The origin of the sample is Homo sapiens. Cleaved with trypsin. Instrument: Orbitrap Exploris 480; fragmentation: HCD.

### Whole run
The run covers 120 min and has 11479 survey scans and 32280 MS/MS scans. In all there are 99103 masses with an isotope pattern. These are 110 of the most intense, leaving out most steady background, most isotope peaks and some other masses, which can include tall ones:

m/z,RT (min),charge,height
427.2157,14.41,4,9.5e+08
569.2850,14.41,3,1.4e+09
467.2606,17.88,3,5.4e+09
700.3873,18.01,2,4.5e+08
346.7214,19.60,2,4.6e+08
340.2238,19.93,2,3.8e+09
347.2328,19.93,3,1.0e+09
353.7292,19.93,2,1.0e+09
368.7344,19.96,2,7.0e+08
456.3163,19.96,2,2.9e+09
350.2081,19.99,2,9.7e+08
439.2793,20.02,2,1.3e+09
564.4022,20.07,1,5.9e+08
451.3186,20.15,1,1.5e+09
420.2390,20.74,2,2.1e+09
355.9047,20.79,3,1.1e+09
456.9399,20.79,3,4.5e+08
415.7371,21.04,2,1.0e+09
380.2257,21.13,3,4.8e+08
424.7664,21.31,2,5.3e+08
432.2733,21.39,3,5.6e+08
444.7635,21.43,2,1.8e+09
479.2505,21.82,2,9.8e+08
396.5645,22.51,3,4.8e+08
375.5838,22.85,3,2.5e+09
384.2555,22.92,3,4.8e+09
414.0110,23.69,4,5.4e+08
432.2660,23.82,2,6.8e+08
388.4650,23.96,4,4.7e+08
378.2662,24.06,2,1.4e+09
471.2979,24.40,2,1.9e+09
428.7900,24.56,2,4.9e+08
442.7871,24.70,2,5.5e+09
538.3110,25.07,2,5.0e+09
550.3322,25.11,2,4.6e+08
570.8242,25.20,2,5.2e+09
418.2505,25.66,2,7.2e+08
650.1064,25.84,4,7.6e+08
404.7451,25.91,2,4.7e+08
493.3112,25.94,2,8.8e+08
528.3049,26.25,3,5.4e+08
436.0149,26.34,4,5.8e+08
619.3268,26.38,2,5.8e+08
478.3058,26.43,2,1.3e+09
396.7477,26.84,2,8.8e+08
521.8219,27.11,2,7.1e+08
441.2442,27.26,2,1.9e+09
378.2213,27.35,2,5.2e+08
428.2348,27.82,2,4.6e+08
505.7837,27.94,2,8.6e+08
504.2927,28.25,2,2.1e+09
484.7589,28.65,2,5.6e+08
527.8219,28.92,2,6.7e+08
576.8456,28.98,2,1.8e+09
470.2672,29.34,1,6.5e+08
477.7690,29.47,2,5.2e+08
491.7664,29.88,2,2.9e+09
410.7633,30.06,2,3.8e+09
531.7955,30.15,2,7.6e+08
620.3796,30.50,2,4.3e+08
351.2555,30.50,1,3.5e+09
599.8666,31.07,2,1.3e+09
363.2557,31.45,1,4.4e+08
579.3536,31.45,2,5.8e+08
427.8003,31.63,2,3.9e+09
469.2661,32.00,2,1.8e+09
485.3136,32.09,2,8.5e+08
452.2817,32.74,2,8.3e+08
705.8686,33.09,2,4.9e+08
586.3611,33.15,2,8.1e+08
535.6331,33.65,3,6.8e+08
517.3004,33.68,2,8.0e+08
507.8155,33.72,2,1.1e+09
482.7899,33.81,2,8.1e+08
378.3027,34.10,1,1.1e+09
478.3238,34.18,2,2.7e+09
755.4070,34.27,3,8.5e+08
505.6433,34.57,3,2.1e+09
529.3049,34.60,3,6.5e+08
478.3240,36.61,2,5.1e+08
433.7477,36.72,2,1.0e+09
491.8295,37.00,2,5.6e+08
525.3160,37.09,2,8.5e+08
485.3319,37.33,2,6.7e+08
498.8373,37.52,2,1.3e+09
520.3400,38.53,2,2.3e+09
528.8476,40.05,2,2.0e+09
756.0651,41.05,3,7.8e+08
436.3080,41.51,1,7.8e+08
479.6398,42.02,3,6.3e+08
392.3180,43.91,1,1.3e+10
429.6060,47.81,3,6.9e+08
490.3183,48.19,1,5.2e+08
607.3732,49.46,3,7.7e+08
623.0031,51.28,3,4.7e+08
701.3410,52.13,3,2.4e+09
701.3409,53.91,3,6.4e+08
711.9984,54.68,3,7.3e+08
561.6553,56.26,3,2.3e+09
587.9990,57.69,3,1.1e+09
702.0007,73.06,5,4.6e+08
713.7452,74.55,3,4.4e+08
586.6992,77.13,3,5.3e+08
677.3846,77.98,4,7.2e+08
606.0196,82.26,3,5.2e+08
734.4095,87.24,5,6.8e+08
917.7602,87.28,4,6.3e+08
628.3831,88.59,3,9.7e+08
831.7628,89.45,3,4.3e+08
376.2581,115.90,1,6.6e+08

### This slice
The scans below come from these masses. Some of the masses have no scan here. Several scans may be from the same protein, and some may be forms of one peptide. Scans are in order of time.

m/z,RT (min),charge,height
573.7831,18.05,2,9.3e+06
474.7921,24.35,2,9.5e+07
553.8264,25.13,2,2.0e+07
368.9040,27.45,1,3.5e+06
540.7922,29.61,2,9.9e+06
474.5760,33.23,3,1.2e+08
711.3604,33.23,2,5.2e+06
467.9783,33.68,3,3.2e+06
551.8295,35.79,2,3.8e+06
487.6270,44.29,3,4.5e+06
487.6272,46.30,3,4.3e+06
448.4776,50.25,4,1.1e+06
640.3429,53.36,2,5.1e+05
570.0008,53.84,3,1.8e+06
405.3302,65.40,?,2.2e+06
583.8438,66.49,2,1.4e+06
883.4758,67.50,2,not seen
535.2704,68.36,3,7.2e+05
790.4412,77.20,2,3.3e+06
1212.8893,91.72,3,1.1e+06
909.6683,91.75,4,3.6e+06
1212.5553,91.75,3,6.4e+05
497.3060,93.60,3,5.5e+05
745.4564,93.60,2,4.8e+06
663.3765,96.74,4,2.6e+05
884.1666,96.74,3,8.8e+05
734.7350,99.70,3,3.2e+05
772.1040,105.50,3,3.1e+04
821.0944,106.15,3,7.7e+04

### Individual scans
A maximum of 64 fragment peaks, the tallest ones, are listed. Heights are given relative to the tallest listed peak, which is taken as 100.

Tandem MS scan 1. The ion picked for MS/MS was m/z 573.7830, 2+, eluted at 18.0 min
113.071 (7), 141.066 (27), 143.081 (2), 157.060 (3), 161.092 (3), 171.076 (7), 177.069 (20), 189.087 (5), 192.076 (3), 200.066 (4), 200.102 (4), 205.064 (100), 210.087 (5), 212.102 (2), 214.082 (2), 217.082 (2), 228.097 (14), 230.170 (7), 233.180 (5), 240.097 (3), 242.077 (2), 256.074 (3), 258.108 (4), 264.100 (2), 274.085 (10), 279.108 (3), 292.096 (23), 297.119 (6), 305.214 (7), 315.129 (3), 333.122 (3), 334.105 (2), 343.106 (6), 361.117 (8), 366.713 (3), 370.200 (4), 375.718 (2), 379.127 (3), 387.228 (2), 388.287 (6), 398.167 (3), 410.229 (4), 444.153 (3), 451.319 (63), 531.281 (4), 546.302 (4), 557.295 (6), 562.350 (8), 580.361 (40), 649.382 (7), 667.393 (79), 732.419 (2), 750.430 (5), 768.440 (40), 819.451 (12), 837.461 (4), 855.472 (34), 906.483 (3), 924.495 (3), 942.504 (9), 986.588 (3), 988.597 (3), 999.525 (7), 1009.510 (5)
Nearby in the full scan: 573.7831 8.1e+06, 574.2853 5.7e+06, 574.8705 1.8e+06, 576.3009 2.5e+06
Shortlist:
1) M[Oxidation]GSSTSEK[TMTpro] (confidence 0.99)
From: Complement component C6 (C6, P13671)
Identified fragments:
ion	m/z
y1 +K[TMTpro]	451.32
y2 +E	580.36
y3 +S	667.39
y4 +T	768.44
y5 +S	855.47
y6 +S	942.50
y7 +G	999.53
b2 +M[Oxidation]G	205.06
b3 +S	292.10
b4 +S	379.13
y2-H2O	562.35
y3-H2O	649.38
y4-H2O	750.43
y4-H2O^2	375.72
y5-H2O	837.46
y6-H2O	924.50
b2-CH4SO	141.07
b3-CH4SO	228.10
b3-H2O	274.09
b4-CH4SO	315.13
b4-H2O	361.12
a2	177.07
a3	264.10
internal ST-CO	161.09
internal ST-H2O	171.08
internal ST	189.09
internal SE	217.08
tag ion	305.21

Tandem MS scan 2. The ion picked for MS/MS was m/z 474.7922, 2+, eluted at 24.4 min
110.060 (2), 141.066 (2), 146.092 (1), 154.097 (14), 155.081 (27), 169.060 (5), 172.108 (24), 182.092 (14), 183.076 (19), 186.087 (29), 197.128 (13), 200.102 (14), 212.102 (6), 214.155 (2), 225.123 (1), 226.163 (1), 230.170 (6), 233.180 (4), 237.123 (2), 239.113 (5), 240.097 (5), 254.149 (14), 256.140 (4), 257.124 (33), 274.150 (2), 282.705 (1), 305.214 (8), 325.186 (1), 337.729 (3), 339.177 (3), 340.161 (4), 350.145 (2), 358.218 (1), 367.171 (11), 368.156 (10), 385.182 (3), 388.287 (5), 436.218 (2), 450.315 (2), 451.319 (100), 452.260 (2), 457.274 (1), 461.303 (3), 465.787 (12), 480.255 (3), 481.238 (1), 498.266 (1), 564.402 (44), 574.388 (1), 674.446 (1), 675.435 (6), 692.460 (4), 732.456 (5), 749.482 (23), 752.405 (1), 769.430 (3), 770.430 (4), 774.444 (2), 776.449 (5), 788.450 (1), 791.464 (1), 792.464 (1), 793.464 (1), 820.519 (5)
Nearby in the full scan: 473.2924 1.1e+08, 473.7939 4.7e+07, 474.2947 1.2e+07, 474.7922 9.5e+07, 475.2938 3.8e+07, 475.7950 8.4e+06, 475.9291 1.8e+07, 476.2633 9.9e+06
Shortlist:
1) QGAAGLK[TMTpro] (confidence 0.95)
From: Collagen alpha-3(IV) chain (COL4A3, Q01955)
Identified fragments:
ion	m/z
y1 +K[TMTpro]	451.32
y2 +L	564.40
y4 +AG	692.46
y6 +GA	820.52
b2 +QG	186.09
b3 +A	257.12
b5 +AG	385.18
b6 +L	498.27
y4-H2O	674.45
y4-NH3	675.44
b2-NH3	169.06
b3-H2O	239.11
b3-NH3	240.10
b5-H2O	367.17
b5-NH3	368.16
b6-H2O	480.26
b6-NH3	481.24
precursor-H2O^2	465.79
internal GAA	200.10
tag ion	305.21

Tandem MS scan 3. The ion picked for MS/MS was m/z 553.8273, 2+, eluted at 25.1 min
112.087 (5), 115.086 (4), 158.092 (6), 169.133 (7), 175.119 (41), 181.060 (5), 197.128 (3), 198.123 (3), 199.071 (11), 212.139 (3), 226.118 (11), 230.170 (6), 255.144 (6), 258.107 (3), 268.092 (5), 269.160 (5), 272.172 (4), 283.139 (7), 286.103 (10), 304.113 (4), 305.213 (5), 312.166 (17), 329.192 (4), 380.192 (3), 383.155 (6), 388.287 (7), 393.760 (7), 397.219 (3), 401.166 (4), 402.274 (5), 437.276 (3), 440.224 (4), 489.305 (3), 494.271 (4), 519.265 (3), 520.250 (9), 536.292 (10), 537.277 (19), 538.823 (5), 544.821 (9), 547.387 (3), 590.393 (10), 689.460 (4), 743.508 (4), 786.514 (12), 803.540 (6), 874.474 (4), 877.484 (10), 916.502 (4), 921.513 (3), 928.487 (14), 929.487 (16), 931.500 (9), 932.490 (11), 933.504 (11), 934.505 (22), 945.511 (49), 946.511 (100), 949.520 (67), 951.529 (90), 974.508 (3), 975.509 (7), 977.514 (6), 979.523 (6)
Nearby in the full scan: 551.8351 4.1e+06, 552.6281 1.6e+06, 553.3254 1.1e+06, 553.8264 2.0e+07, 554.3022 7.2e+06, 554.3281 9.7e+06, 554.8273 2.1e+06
Shortlist:
1) [Acetyl]-SSSPVK[TMTpro]R (confidence 0.95)
From: Transaldolase (TALDO1, P37837)
Identified fragments:
ion	m/z
y1 +R	175.12
y4 +PVK[TMTpro]	803.54
y4^2	402.27
y6^2 +SS	489.31
b3 +[Acetyl]-SSS	304.11
b4 +P	401.17
y1-NH3	158.09
y2-NH3	590.39
y3-NH3	689.46
y4-NH3	786.51
y4-NH3^2	393.76
y5-NH3^2	437.28
b2-H2O	199.07
b3-H2O	286.10
b4-H2O	383.16
precursor-H2O^2	544.82
imm R-NH3	112.09
tag ion	305.21

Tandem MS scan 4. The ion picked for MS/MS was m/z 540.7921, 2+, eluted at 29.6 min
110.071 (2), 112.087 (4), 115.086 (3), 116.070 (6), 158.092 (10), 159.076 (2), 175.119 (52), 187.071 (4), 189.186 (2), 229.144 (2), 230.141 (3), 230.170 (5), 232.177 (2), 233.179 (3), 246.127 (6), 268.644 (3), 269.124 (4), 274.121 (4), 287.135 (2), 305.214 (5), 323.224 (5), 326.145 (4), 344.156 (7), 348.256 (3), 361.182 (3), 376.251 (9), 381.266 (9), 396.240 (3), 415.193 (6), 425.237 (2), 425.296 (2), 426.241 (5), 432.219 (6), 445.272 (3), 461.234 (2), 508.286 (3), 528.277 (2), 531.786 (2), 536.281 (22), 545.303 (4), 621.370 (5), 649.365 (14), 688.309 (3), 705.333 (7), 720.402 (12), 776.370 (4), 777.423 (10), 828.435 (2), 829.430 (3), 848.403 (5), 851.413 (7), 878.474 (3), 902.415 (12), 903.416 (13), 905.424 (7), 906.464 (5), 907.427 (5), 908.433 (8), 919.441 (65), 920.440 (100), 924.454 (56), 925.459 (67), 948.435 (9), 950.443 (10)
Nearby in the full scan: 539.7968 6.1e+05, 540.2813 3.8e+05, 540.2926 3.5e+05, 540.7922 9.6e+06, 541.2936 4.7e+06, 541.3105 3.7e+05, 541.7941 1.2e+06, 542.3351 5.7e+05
Shortlist:
1) [TMTpro]-AC[Carbamidomethyl]IAGER (confidence 0.99)
From: Neutrophil defensin 3 (DEFA3, P59666) (or a close relative)
Identified fragments:
ion	m/z
y1 +R	175.12
y3 +GE	361.18
y4 +A	432.22
y5 +I	545.30
y6 +C[Carbamidomethyl]	705.33
b1 +[TMTpro]-A	376.25
b2 +C[Carbamidomethyl]	536.28
b3 +I	649.37
b4 +A	720.40
b5 +G	777.42
b6 +E	906.46
y1-NH3	158.09
y2-NH3	287.14
y3-NH3	344.16
y4-NH3	415.19
y5-NH3	528.28
y6-NH3	688.31
a1	348.26
a2	508.29
a3	621.37
a6	878.47
precursor-H2O^2	531.79
imm R-NH3	112.09
tag ion	305.21

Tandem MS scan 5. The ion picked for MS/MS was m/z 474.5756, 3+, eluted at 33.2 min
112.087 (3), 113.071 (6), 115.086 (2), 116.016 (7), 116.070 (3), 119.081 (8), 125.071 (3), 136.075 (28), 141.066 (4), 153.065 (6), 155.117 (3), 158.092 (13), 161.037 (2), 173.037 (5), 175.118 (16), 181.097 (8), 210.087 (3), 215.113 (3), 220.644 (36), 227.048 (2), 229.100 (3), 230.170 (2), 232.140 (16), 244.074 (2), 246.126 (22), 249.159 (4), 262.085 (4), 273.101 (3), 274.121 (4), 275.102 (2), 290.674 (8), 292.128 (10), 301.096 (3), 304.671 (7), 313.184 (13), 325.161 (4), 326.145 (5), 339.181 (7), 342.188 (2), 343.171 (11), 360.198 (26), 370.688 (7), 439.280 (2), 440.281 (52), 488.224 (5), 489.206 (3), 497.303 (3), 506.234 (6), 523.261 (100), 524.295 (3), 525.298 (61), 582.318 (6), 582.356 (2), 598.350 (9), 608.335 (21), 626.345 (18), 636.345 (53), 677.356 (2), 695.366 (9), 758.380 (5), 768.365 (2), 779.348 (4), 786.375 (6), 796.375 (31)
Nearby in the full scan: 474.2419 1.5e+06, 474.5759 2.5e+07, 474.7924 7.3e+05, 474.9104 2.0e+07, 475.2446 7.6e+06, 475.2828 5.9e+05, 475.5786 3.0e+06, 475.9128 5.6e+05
Shortlist:
1) [TMTpro]-YGTC[Carbamidomethyl]IYQGR (confidence 0.99)
From: Neutrophil defensin 3 (DEFA3, P59666) (or a close relative)
Identified fragments:
ion	m/z
y1 +R	175.12
y2 +G	232.14
y3 +Q	360.20
y4 +Y	523.26
y5 +I	636.35
y6 +C[Carbamidomethyl]	796.38
b2 +[TMTpro]-YG	525.30
b3 +T	626.35
b4 +C[Carbamidomethyl]	786.38
y1-NH3	158.09
y2-NH3	215.11
y3-H2O	342.19
y3-NH3	343.17
y4-NH3	506.23
y6-NH3	779.35
b3-H2O	608.34
b4-H2O	768.37
a1	440.28
a2	497.30
a3	598.35
a4	758.38
internal TC[Carbamidomethyl]-H2O	244.07
internal C[Carbamidomethyl]I-CO	246.13
internal TC[Carbamidomethyl]	262.09
internal C[Carbamidomethyl]I	274.12
internal YQ	292.13
imm R-NH3	112.09
imm Y	136.08

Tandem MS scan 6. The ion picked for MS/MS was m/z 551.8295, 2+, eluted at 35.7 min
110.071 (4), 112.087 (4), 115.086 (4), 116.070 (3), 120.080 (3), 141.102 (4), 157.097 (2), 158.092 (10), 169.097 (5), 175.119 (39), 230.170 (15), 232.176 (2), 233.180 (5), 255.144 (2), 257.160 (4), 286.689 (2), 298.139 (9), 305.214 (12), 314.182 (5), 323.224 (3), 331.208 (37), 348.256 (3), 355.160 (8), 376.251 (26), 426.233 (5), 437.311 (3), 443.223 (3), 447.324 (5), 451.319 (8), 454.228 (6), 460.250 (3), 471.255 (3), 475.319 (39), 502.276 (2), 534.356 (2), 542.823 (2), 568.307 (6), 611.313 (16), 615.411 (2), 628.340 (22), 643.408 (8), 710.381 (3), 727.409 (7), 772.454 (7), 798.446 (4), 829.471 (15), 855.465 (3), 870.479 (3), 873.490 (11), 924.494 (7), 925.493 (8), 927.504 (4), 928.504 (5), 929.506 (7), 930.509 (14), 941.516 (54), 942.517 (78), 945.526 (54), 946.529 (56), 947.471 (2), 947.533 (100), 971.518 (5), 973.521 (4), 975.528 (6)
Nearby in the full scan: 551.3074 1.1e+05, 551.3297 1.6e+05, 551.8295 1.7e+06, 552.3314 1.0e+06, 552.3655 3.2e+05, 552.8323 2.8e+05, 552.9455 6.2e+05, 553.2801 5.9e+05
Shortlist:
1) [TMTpro]-AVPAEGVR (confidence 0.99)
From: Mannosyl-oligosaccharide glucosidase (MOGS, Q13724)
Identified fragments:
ion	m/z
y1 +R	175.12
y3 +GV	331.21
y4 +E	460.25
y6 +PA	628.34
y7 +V	727.41
b1 +[TMTpro]-A	376.25
b2 +V	475.32
b4 +PA	643.41
b5 +E	772.45
b6 +G	829.47
y1-NH3	158.09
y2-NH3	257.16
y3-NH3	314.18
y4-NH3	443.22
y6-NH3	611.31
y7-NH3	710.38
a1	348.26
a2	447.32
a4	615.41
precursor-H2O^2	542.82
internal PAE	298.14
internal PAEG	355.16
internal PAEGV	454.23
imm R-NH3	112.09
tag ion	305.21

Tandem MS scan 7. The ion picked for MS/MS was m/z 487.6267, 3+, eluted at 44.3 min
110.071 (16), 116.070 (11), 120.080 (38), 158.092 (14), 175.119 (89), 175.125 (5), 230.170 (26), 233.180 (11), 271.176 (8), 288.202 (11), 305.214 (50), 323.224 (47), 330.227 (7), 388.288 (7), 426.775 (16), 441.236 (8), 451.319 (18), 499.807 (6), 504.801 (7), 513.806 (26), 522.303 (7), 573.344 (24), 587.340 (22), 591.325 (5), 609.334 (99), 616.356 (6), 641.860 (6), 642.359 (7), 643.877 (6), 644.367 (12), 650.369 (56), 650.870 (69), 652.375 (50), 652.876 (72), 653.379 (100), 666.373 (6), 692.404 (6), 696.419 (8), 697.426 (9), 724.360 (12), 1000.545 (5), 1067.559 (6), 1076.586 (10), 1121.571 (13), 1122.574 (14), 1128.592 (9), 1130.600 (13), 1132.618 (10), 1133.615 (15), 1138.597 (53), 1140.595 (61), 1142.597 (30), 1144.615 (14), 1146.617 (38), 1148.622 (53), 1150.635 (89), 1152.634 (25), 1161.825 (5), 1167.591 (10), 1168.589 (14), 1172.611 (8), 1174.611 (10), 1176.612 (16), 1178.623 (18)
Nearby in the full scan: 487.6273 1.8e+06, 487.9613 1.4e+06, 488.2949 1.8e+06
Shortlist:
1) [TMTpro]-K[TMTpro]DSSFIR (confidence 0.99)
From: Complement component C6 (C6, P13671)
Identified fragments:
ion	m/z
y1 +R	175.12
y2 +I	288.20
y4 +SF	522.30
y5 +S	609.33
y6 +D	724.36
b2^2 +[TMTpro]-K[TMTpro]D	426.78
b4^2 +SS	513.81
b5^2 +F	587.34
b6^2 +I	643.88
y1-NH3	158.09
y2-NH3	271.18
y5-H2O	591.33
b4-H2O^2	504.80
imm F	120.08
tag ion	305.21

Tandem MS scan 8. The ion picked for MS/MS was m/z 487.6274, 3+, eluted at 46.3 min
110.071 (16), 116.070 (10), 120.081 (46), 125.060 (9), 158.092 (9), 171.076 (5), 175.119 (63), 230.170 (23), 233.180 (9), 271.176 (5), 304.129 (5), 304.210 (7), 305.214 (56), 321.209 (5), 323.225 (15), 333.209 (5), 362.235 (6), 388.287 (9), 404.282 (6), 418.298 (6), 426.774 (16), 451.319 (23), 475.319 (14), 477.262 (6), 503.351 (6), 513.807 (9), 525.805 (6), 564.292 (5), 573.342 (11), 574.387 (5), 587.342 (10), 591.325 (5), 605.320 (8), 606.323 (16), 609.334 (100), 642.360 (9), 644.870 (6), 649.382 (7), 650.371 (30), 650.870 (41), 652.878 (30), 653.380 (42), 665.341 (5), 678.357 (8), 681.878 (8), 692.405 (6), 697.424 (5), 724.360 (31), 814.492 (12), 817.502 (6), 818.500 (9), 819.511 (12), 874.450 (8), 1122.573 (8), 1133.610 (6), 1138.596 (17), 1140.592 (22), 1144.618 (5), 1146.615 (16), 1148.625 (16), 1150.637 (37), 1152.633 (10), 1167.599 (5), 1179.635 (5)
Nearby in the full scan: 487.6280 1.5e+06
The same precursor as scan 7, but 2 min later. Recurring here: scan 7's b2^2, b4^2, b5^2, y1, y5 and y6.
Shortlist:
1) [TMTpro]-K[TMTpro]DSSFIR (confidence 0.98)
From: Complement component C6 (C6, P13671)
Identified fragments:
ion	m/z
y1 +R	175.12
y5	609.33
y6 +D	724.36
b2^2 +[TMTpro]-K[TMTpro]D	426.77
b4^2 +SS	513.81
b5^2 +F	587.34
y1-NH3	158.09
y2-NH3	271.18
y5-H2O	591.33
imm F	120.08
tag ion	305.21

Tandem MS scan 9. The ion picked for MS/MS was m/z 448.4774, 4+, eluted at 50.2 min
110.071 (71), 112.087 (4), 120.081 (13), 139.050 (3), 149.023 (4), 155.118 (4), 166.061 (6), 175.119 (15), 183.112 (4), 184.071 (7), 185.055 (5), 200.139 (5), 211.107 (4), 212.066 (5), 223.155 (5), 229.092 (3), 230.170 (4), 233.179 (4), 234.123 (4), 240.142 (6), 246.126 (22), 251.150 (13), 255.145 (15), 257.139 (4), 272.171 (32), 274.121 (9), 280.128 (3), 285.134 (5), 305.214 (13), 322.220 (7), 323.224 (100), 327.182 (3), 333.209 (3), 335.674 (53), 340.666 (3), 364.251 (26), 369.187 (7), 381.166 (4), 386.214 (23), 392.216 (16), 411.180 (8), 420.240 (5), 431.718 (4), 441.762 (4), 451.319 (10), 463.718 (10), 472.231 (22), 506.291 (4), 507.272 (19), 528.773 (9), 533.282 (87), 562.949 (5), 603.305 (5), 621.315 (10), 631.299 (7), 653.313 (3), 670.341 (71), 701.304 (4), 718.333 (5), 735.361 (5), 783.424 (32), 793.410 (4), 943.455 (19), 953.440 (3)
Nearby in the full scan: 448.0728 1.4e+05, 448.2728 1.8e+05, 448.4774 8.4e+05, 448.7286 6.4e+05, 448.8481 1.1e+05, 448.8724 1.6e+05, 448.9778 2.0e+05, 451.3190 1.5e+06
Shortlist:
1) [TMTpro]-DSNNLC[Carbamidomethyl]LHFNPR (confidence 0.99)
From: Galectin-1 (LGALS1, P09382)
Identified fragments:
ion	m/z
y1 +R	175.12
y2 +P	272.17
y3 +N	386.21
y4 +F	533.28
y5 +H	670.34
y5^2	335.67
y6 +L	783.42
y6^2	392.22
y7 +C[Carbamidomethyl]	943.46
y7^2	472.23
y8^2 +L	528.77
b1 +[TMTpro]-D	420.24
b2 +S	507.27
b3 +N	621.32
b4 +N	735.36
y2-NH3	255.15
y3-NH3	369.19
y5-NH3	653.31
y7-NH3^2	463.72
b3-H2O	603.31
b4-NH3	718.33
internal LH-CO	223.16
internal NN	229.09
internal LC[Carbamidomethyl]-CO	246.13
internal LH	251.15
internal HF-CO	257.14
internal LC[Carbamidomethyl]	274.12
internal HF	285.13
internal C[Carbamidomethyl]LH	411.18
imm H	110.07
imm R-NH3	112.09
imm F	120.08
tag ion	305.21

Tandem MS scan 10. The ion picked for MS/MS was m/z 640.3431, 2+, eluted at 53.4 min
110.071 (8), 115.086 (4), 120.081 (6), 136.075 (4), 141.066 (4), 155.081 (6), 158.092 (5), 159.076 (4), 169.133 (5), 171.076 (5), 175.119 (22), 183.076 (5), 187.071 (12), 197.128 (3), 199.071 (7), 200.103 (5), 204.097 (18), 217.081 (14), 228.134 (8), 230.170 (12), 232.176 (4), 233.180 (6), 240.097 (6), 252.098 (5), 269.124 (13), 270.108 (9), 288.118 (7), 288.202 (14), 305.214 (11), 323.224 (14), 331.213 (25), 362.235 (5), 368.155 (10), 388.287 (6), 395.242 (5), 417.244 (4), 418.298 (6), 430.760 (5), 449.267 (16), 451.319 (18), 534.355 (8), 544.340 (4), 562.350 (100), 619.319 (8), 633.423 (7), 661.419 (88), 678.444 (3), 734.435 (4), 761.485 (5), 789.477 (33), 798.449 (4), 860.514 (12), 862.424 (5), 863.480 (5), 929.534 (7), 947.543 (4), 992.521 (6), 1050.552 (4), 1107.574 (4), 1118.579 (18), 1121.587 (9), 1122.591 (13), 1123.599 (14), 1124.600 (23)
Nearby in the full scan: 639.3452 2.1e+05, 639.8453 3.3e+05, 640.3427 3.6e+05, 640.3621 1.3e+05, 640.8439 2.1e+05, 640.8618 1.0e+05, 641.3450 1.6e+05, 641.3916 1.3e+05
Shortlist:
1) [TMTpro]-GSLVQASEAN (confidence 0.99)
From: Inter-alpha-trypsin inhibitor heavy chain H1 (ITIH1, P19827)
Identified fragments:
ion	m/z
y2 +AN	204.10
b1 +[TMTpro]-G	362.24
b2 +S	449.27
b3 +L	562.35
b4 +V	661.42
b5 +Q	789.48
b6 +A	860.51
b7 +S	947.54
y2-NH3	187.07
b3-H2O	544.34
b7-H2O	929.53
a3	534.36
a4	633.42
a5	761.49
internal AS-H2O	141.07
internal AS	159.08
internal SE-H2O	199.07
internal QA	200.10
internal SE	217.08
internal VQ	228.13
internal ASE-H2O	270.11
internal ASE	288.12
tag ion	305.21

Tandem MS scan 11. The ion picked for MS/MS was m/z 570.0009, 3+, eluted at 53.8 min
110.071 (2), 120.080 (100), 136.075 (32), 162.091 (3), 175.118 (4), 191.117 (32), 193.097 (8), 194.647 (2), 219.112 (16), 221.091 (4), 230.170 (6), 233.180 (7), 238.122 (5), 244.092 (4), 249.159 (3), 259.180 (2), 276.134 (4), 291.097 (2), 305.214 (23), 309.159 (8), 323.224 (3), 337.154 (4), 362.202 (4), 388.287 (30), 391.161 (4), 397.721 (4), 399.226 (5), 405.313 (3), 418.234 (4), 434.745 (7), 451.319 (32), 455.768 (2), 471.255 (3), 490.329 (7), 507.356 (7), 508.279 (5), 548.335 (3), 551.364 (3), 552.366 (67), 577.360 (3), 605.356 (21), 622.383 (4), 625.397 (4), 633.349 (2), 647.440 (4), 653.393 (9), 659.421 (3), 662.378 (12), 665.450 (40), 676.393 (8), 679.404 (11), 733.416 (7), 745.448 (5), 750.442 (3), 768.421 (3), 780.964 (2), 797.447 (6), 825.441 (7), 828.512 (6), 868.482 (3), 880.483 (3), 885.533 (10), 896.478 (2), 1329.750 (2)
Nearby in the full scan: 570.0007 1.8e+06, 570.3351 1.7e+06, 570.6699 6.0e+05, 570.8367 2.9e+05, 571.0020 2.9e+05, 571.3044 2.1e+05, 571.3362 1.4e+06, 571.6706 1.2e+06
Shortlist:
1) FAGDK[TMTpro]GYLTK[TMTpro] (confidence 0.99)
From: Protein S100-A10 (S100A10, P60903)
Identified fragments:
ion	m/z
y1 +K[TMTpro]	451.32
y2 +T	552.37
y3 +L	665.45
y4 +Y	828.51
y5 +G	885.53
y6^2 +K[TMTpro]	659.42
y8^2 +GD	745.45
y9^2 +A	780.96
b2 +FA	219.11
b3 +G	276.13
b4 +D	391.16
b6 +K[TMTpro]G	880.48
y3-H2O	647.44
a2	191.12
internal GY-CO	193.10
internal GY	221.09
internal AGD	244.09
internal K[TMTpro]G	490.33
internal DK[TMTpro]	548.34
internal GDK[TMTpro]	605.36
internal K[TMTpro]GY	653.39
internal GDK[TMTpro]G	662.38
internal AGDK[TMTpro]	676.39
internal DK[TMTpro]GY	768.42
imm F	120.08
imm Y	136.08
tag ion	305.21

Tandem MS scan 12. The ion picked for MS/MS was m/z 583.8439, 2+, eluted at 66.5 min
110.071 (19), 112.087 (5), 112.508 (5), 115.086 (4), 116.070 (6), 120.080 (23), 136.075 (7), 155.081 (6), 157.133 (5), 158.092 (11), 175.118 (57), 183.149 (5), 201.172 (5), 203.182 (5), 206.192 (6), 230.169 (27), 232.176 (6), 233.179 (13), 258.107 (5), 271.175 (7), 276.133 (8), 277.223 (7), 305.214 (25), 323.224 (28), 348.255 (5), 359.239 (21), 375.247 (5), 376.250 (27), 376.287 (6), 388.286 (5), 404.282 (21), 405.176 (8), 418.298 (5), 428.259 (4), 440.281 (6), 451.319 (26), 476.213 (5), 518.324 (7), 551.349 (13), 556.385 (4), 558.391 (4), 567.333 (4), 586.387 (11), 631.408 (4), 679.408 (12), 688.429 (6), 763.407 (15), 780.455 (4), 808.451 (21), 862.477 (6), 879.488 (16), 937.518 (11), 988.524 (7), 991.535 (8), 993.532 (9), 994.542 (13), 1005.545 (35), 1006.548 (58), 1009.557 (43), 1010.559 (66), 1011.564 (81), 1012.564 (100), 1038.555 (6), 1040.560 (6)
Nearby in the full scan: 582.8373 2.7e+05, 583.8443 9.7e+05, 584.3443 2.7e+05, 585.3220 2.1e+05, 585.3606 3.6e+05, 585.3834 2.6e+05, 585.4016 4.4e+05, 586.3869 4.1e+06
Shortlist:
1) [TMTpro]-VFQEALR (confidence 0.98)
From: Protein unc-45 homolog A (UNC45A, Q9H3U1)
Identified fragments:
ion	m/z
y1 +R	175.12
y3 +AL	359.24
y6 +FQE	763.41
b1 +[TMTpro]-V	404.28
b2 +F	551.35
b3 +Q	679.41
b4 +E	808.45
b5 +A	879.49
y1-NH3	158.09
y2-NH3	271.18
a1	376.29
a4	780.46
internal FQE	405.18
internal FQEA	476.21
imm R-NH3	112.09
imm F	120.08
tag ion	305.21

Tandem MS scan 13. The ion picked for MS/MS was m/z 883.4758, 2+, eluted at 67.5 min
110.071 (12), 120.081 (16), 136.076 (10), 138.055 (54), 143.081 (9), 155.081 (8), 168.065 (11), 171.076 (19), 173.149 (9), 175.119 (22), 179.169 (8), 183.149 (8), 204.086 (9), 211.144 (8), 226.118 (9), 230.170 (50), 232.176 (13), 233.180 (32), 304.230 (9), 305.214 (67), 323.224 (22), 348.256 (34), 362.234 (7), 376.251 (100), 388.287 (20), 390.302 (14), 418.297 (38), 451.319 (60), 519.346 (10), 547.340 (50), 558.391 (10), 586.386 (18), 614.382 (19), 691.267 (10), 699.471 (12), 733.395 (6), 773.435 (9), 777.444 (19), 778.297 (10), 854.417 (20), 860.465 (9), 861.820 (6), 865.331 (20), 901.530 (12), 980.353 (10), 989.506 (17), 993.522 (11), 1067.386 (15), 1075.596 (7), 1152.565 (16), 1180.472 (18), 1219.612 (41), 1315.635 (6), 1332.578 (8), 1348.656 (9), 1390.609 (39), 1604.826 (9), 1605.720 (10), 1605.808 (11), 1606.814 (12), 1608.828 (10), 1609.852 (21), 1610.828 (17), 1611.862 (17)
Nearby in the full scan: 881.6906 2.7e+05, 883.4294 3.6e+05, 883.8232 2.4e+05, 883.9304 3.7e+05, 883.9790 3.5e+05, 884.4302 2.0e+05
Shortlist:
1) [TMTpro]-LEPESEYYK[TMTpro] (confidence 0.99)
From: Angiopoietin-related protein 2 (ANGPTL2, Q9UKU9)
Identified fragments:
ion	m/z
y1 +K[TMTpro]	451.32
y2 +Y	614.38
y3 +Y	777.44
y5 +SE	993.52
y7 +PE	1219.61
y8 +E	1348.66
b1 +[TMTpro]-L	418.30
b2 +E	547.34
b4 +PE	773.44
b5 +S	860.47
b6 +E	989.51
b7 +Y	1152.57
b8 +Y	1315.64
a1	390.30
a2	519.35
imm Y	136.08
tag ion	305.21

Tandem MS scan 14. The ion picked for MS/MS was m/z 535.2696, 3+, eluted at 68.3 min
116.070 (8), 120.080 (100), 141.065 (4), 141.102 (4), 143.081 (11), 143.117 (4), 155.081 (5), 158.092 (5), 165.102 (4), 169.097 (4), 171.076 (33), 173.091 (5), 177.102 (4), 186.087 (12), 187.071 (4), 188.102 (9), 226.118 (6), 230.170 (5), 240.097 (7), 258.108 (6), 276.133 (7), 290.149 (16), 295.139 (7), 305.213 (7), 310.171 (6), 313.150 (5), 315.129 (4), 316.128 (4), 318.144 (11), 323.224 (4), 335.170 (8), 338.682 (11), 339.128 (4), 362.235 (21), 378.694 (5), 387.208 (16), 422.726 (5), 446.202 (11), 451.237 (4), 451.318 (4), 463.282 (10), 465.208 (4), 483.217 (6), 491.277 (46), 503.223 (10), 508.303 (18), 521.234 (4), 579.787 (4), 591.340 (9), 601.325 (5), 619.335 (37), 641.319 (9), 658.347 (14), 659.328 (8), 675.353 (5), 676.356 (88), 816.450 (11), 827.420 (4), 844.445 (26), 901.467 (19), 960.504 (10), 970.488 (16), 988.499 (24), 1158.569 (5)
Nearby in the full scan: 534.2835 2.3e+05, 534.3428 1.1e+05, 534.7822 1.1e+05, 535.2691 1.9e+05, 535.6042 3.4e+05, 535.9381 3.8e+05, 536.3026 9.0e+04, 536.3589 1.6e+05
Shortlist: not identified

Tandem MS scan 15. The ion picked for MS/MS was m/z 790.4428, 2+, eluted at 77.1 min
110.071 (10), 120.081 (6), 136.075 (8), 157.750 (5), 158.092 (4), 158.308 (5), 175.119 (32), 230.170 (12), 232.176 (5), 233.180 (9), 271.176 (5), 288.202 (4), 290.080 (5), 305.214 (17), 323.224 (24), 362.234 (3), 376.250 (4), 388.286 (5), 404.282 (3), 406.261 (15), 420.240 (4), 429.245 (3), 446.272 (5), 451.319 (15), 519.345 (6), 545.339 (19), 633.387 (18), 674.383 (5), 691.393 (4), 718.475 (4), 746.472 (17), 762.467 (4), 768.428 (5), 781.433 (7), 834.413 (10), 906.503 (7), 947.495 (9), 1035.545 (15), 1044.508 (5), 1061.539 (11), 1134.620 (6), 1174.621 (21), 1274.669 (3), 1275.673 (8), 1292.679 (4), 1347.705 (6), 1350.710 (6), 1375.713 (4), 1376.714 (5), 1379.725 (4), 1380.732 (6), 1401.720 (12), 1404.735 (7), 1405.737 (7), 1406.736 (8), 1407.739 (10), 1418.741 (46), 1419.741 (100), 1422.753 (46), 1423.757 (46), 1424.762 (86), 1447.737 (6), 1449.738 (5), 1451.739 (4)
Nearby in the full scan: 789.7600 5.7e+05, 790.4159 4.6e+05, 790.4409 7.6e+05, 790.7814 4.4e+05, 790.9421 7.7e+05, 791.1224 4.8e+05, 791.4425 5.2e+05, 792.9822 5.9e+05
Shortlist:
1) [TMTpro]-TLNIC[Carbamidomethyl]EVGTIR (confidence 0.99)
From: Complement component C6 (C6, P13671)
Identified fragments:
ion	m/z
y1 +R	175.12
y2 +I	288.20
y4 +GT	446.27
y5 +V	545.34
y6 +E	674.38
y7 +C[Carbamidomethyl]	834.41
y8 +I	947.50
y9 +N	1061.54
y10 +L	1174.62
b1 +[TMTpro]-T	406.26
b2 +L	519.35
b3 +N	633.39
b4 +I	746.47
b5 +C[Carbamidomethyl]	906.50
b6 +E	1035.55
b7 +V	1134.62
b9 +GT	1292.68
y1-NH3	158.09
y2-NH3	271.18
y4-NH3	429.25
y9-NH3	1044.51
b9-H2O	1274.67
a4	718.48
precursor-H2O^2	781.43
tag ion	305.21

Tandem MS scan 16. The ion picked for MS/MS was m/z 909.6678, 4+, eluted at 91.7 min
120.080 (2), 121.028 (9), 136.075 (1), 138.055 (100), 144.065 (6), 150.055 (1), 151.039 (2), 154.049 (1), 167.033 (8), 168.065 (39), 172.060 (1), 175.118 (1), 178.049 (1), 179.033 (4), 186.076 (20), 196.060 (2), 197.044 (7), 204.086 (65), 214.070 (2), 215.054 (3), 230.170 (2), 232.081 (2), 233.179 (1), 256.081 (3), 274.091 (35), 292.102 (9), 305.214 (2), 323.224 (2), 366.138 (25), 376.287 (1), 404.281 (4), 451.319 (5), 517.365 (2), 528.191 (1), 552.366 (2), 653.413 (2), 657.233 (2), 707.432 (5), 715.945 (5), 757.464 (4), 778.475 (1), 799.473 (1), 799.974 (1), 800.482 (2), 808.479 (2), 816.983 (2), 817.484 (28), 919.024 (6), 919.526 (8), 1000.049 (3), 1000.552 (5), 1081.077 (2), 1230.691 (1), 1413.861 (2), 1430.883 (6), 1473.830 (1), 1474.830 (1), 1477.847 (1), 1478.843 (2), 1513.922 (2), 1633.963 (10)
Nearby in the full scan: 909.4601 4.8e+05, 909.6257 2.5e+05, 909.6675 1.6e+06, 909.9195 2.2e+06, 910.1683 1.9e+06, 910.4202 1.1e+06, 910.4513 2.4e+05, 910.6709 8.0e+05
Shortlist:
1) [TMTpro]-VLN[Glycan:HexNAc4Hex5NeuAc2]FTTK[TMTpro] (confidence 0.90)
From: Complement component C6 (C6, P13671)
Identified fragments:
ion	m/z
y1 +K[TMTpro]	451.32
y2 +T	552.37
y3 +T	653.41
y4 +F	800.48
b1 +[TMTpro]-V	404.28
b2 +L	517.37
b4 +NF	778.48
a1	376.29
HexNAc fragment oxonium	138.06
HexNAc fragment oxonium	144.07
HexNAc-2H2O oxonium	168.07
HexNAc-H2O oxonium	186.08
HexNAc oxonium	204.09
NeuAc-H2O oxonium	274.09
NeuAc oxonium	292.10
HexHexNAc oxonium	366.14
Hex2HexNAc oxonium	528.19
HexHexNAcNeuAc oxonium	657.23
Y0^2	715.95
Y1^2	817.48
Y2^2	919.02
Y3^2	1000.05
Y4^2	1081.08
Y0	1430.88
Y1	1633.96
imm F	120.08
tag ion	305.21
Y2^2 isotope	919.53
Y3^2 isotope	1000.55

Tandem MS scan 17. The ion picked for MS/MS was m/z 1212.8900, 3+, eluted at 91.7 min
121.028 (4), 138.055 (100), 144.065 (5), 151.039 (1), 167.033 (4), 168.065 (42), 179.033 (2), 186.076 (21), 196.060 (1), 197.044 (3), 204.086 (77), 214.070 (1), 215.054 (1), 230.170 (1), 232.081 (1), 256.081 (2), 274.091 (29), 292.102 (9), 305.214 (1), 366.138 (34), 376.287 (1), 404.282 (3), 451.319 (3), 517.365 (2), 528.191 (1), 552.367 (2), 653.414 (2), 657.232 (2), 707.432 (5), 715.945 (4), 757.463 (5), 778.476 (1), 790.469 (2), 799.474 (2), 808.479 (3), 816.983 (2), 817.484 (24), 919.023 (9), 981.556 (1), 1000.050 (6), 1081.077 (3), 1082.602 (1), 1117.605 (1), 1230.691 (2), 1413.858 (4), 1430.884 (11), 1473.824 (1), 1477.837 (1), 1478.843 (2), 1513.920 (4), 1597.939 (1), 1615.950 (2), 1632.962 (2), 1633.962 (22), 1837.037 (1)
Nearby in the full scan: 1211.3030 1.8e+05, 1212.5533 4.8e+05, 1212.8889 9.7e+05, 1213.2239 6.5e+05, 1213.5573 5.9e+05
Shortlist:
1) [TMTpro]-VLN[Glycan:HexNAc4Hex5NeuAc2]FTTK[TMTpro] at M+1 (confidence 0.90)
From: Complement component C6 (C6, P13671)
Identified fragments:
ion	m/z
y1 +K[TMTpro]	451.32
y2 +T	552.37
y3 +T	653.41
b1 +[TMTpro]-V	404.28
b2 +L	517.37
b4 +NF	778.48
a1	376.29
HexNAc fragment oxonium	138.06
HexNAc fragment oxonium	144.07
HexNAc-2H2O oxonium	168.07
HexNAc-H2O oxonium	186.08
HexNAc oxonium	204.09
NeuAc-H2O oxonium	274.09
NeuAc oxonium	292.10
HexHexNAc oxonium	366.14
Hex2HexNAc oxonium	528.19
HexHexNAcNeuAc oxonium	657.23
Y0^2	715.95
Y1^2	817.48
Y2^2	919.02
Y3^2	1000.05
Y4^2	1081.08
Y0	1430.88
Y1	1633.96
Y2	1837.04
tag ion	305.21

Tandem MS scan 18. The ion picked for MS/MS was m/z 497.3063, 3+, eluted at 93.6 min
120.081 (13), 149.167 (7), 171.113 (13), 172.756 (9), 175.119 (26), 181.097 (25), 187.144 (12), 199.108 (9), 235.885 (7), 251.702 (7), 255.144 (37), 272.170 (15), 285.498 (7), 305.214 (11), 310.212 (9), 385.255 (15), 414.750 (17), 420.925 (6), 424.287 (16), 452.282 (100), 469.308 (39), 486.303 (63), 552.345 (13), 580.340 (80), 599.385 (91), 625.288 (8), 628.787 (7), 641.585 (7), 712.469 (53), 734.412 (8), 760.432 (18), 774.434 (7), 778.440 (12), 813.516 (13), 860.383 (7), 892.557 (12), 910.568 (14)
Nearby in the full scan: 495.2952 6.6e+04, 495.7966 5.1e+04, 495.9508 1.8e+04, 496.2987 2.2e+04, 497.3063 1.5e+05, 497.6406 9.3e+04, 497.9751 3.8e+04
Shortlist:
1) [TMTpro]-FQPTLLTLPR (confidence 0.99)
From: Plasma protease C1 inhibitor (SERPING1, P05155)
Identified fragments:
ion	m/z
y1 +R	175.12
y2 +P	272.17
y3 +L	385.26
y4 +T	486.30
y5 +L	599.39
y6 +L	712.47
y7 +T	813.52
y8 +P	910.57
b1 +[TMTpro]-F	452.28
b2 +Q	580.34
b4 +PT	778.44
y2-NH3	255.14
y8-H2O	892.56
b4-H2O	760.43
a1	424.29
a2	552.35
internal PT-CO	171.11
internal PT-H2O	181.10
internal PT	199.11
imm F	120.08
tag ion	305.21

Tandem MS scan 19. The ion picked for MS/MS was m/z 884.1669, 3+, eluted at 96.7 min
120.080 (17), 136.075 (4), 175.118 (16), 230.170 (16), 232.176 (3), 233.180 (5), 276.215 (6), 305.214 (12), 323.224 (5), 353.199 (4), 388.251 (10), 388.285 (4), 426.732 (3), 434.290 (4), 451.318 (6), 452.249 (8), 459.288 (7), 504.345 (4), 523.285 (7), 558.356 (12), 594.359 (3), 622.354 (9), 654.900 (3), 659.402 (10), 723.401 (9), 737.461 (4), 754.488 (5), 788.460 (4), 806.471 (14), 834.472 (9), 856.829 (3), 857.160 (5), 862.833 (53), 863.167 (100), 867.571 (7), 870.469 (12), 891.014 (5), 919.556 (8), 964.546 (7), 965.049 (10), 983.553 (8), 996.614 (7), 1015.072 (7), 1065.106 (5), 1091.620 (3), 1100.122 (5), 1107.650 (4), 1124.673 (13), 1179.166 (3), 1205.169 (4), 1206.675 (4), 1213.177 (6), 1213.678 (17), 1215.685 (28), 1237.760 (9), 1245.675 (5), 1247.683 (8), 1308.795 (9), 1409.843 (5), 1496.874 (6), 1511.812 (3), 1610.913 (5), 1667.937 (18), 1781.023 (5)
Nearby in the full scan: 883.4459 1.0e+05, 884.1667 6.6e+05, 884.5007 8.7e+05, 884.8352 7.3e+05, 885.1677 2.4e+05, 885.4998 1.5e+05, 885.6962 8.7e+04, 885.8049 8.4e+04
Shortlist:
1) [TMTpro]-M[Oxidation]AVTFIGNSTAIQELFK[TMTpro]R (confidence 0.99)
From: Tubulin beta chain (TUBB, P07437)
Identified fragments:
ion	m/z
y1 +R	175.12
y3 +FK[TMTpro]	754.49
y4 +L	867.57
y4^2	434.29
y5 +E	996.61
y6 +Q	1124.67
y7 +I	1237.76
y8 +A	1308.80
y8^2	654.90
y9 +T	1409.84
y10 +S	1496.87
y11 +N	1610.91
y12 +G	1667.94
y12^2	834.47
y13 +I	1781.02
y13^2	891.01
y14^2 +F	964.55
y15^2 +T	1015.07
y17^2 +AV	1100.12
b1 +[TMTpro]-M[Oxidation]	452.25
b2 +A	523.29
b3 +V	622.35
b4 +T	723.40
b5 +F	870.47
b6 +I	983.55
y3-NH3	737.46
y6-NH3	1107.65
y17-NH3^2	1091.62
b2-CH4SO	459.29
b3-CH4SO	558.36
b4-CH4SO	659.40
b5-CH4SO	806.47
b6-CH4SO	919.56
a3	594.36
precursor-CH4SO^3	862.83
imm F	120.08
tag ion	305.21
precursor-CH4SO^3 isotope	863.17
y14^2 isotope	965.05

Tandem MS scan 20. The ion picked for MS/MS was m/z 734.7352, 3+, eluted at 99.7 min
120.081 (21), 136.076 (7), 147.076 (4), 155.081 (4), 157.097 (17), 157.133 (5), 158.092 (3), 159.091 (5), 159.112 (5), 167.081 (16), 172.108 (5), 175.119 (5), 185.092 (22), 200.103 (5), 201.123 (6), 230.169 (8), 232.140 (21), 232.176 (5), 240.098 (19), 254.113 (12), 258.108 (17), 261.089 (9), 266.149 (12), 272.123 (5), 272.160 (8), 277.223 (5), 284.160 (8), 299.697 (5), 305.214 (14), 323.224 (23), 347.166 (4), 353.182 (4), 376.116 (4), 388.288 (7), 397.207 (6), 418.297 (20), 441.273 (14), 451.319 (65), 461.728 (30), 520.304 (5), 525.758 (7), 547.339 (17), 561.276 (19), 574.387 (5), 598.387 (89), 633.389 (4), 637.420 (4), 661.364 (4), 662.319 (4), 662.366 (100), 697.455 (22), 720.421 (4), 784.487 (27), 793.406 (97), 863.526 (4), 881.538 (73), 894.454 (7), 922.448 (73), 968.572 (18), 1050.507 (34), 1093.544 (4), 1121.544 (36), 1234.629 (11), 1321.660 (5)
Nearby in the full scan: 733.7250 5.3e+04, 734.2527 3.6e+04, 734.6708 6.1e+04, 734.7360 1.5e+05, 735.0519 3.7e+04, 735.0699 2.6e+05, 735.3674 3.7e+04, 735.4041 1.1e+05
Shortlist:
1) [TMTpro]-LEDMEQALSPSVFK[TMTpro] (confidence 0.99)
From: Plasma protease C1 inhibitor (SERPING1, P05155)
Identified fragments:
ion	m/z
y1 +K[TMTpro]	451.32
y2 +F	598.39
y2^2	299.70
y3 +V	697.46
y4 +S	784.49
y5 +P	881.54
y5^2	441.27
y6 +S	968.57
b1 +[TMTpro]-L	418.30
b2 +E	547.34
b3 +D	662.37
b4 +M	793.41
b5 +E	922.45
b6 +Q	1050.51
b7 +A	1121.54
b8 +L	1234.63
b9 +S	1321.66
y5-H2O	863.53
a5	894.45
a7	1093.54
internal SP-CO	157.10
internal SP-H2O	167.08
internal QA-CO	172.11
internal SP	185.09
internal QA	200.10
internal LS	201.12
internal EQ-H2O	240.10
internal SPS-H2O	254.11
internal EQ	258.11
internal ME	261.09
internal PSV-H2O	266.15
internal SPS	272.12
internal ALS	272.16
internal PSV	284.16
internal EDM	376.12
imm F	120.08
tag ion	305.21

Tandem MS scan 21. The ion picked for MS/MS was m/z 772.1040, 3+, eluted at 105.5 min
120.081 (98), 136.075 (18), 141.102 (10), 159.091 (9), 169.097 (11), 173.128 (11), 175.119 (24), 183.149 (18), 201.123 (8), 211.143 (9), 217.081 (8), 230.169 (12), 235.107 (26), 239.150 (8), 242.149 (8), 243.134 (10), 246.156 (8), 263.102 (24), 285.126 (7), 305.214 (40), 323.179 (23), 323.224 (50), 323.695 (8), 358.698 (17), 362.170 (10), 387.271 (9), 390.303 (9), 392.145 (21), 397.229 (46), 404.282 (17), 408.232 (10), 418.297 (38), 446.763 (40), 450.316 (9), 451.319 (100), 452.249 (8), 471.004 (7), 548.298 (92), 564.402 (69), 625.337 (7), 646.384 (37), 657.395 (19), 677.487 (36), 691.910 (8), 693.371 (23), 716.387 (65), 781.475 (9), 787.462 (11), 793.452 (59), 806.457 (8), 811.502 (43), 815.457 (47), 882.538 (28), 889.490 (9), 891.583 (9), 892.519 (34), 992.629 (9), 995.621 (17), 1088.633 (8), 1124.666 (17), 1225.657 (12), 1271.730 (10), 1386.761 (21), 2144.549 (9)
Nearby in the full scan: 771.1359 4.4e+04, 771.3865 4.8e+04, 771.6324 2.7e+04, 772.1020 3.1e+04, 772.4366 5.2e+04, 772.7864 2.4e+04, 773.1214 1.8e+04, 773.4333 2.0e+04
Shortlist:
1) [TMTpro]-ENPAVIDFELAPIVDLVR (confidence 0.99)
From: Complement component C6 (C6, P13671)
Identified fragments:
ion	m/z
y1 +R	175.12
y3 +LV	387.27
y7	811.50
y8 +A	882.54
y9 +L	995.62
y10 +E	1124.67
y11 +F	1271.73
y12 +D	1386.76
b2 +[TMTpro]-EN	548.30
b4 +PA	716.39
b5 +V	815.46
a5	787.46
internal DFE	392.15
imm F	120.08
tag ion	305.21

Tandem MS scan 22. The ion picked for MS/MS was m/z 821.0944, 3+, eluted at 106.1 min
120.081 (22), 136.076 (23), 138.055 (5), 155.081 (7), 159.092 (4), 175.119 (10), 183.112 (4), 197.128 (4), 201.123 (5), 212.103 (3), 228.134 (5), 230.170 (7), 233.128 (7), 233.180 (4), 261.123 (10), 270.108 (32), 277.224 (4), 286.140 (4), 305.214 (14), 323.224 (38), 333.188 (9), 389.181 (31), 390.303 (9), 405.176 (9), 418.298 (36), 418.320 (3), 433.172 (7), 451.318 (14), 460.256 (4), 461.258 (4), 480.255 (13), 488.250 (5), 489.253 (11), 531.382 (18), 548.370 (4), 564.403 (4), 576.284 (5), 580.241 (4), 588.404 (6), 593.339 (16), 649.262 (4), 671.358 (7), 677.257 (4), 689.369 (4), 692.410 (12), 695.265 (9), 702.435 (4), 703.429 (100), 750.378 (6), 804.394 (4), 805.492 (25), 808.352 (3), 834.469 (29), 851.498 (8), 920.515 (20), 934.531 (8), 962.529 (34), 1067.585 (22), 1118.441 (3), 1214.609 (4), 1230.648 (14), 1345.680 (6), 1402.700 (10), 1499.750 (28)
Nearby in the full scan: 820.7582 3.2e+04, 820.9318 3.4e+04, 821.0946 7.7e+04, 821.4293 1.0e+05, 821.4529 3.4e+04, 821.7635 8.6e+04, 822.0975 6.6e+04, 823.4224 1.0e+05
Shortlist:
1) [TMTpro]-ILGDMQPGDYFDLVLFGTR (confidence 0.99)
From: Inter-alpha-trypsin inhibitor heavy chain H1 (ITIH1, P19827)
Identified fragments:
ion	m/z
y1 +R	175.12
y3 +GT	333.19
y4 +F	480.26
y5 +L	593.34
y6 +V	692.41
y7 +L	805.49
y8 +D	920.52
y9 +F	1067.59
y10 +Y	1230.65
y11 +D	1345.68
y12 +G	1402.70
y13 +P	1499.75
y13^2	750.38
b1 +[TMTpro]-I	418.30
b2 +L	531.38
b3 +G	588.40
b4 +D	703.43
b5 +M	834.47
b6 +Q	962.53
b9-NH3	1214.61
a1	390.30
a6	934.53
internal PG	155.08
internal PGD	270.11
internal LGD	286.14
internal PGDY	433.17
internal PGDYF	580.24
internal PGDYFD	695.27
imm F	120.08
imm Y	136.08
tag ion	305.21

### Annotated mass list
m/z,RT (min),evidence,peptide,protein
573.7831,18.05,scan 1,M[Oxidation]GSSTSEK[TMTpro],C6
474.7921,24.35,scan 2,QGAAGLK[TMTpro],COL4A3
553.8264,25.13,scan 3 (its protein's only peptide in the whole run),[Acetyl]-SSSPVK[TMTpro]R,TALDO1 (rests on one peptide)
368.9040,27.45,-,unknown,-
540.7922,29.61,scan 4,[TMTpro]-AC[Carbamidomethyl]IAGER,DEFA3 (or a close relative)
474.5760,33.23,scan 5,[TMTpro]-YGTC[Carbamidomethyl]IYQGR,DEFA3 (or a close relative)
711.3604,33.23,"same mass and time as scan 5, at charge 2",[TMTpro]-YGTC[Carbamidomethyl]IYQGR,DEFA3 (or a close relative)
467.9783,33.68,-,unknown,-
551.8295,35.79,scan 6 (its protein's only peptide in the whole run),[TMTpro]-AVPAEGVR,MOGS (rests on one peptide)
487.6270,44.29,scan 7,[TMTpro]-K[TMTpro]DSSFIR,C6
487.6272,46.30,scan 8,[TMTpro]-K[TMTpro]DSSFIR,C6
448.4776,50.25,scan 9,[TMTpro]-DSNNLC[Carbamidomethyl]LHFNPR,LGALS1
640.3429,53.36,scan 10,[TMTpro]-GSLVQASEAN,ITIH1
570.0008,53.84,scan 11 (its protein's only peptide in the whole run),FAGDK[TMTpro]GYLTK[TMTpro],S100A10 (rests on one peptide)
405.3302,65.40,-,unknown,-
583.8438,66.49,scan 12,[TMTpro]-VFQEALR,UNC45A
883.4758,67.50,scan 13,[TMTpro]-LEPESEYYK[TMTpro],ANGPTL2
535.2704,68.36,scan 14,unknown,-
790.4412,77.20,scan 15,[TMTpro]-TLNIC[Carbamidomethyl]EVGTIR,C6
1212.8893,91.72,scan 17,[TMTpro]-VLN[Glycan:HexNAc4Hex5NeuAc2]FTTK[TMTpro] at M+1,C6
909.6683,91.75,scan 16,[TMTpro]-VLN[Glycan:HexNAc4Hex5NeuAc2]FTTK[TMTpro],C6
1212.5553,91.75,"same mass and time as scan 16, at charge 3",[TMTpro]-VLN[Glycan:HexNAc4Hex5NeuAc2]FTTK[TMTpro],C6
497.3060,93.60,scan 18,[TMTpro]-FQPTLLTLPR,SERPING1
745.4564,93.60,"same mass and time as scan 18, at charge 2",[TMTpro]-FQPTLLTLPR,SERPING1
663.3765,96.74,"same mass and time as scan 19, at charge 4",[TMTpro]-M[Oxidation]AVTFIGNSTAIQELFK[TMTpro]R,TUBB
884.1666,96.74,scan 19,[TMTpro]-M[Oxidation]AVTFIGNSTAIQELFK[TMTpro]R,TUBB
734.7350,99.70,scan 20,[TMTpro]-LEDMEQALSPSVFK[TMTpro],SERPING1
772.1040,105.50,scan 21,[TMTpro]-ENPAVIDFELAPIVDLVR,C6
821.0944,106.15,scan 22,[TMTpro]-ILGDMQPGDYFDLVLFGTR,ITIH1

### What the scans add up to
- Scans 1, 7, 8, 15, 16, 17 and 21: 5 peptides of Complement component C6 (C6, P13671). These scans cover residues 309-315, 322-328, 478-495 and 900-918 of its 934 residues.
- Scans 4 and 5: 2 peptides of Neutrophil defensin 3 (DEFA3, P59666). These scans cover residues 72-78 and 80-88 of its 94 residues. Each could also come from a close relative.
- Scans 10 and 22: 2 peptides of Inter-alpha-trypsin inhibitor heavy chain H1 (ITIH1, P19827). These scans cover residues 318-336 and 342-351 of its 911 residues.
- Scans 18 and 20: 2 peptides of Plasma protease C1 inhibitor (SERPING1, P05155). These scans cover residues 367-380 and 391-400 of its 500 residues.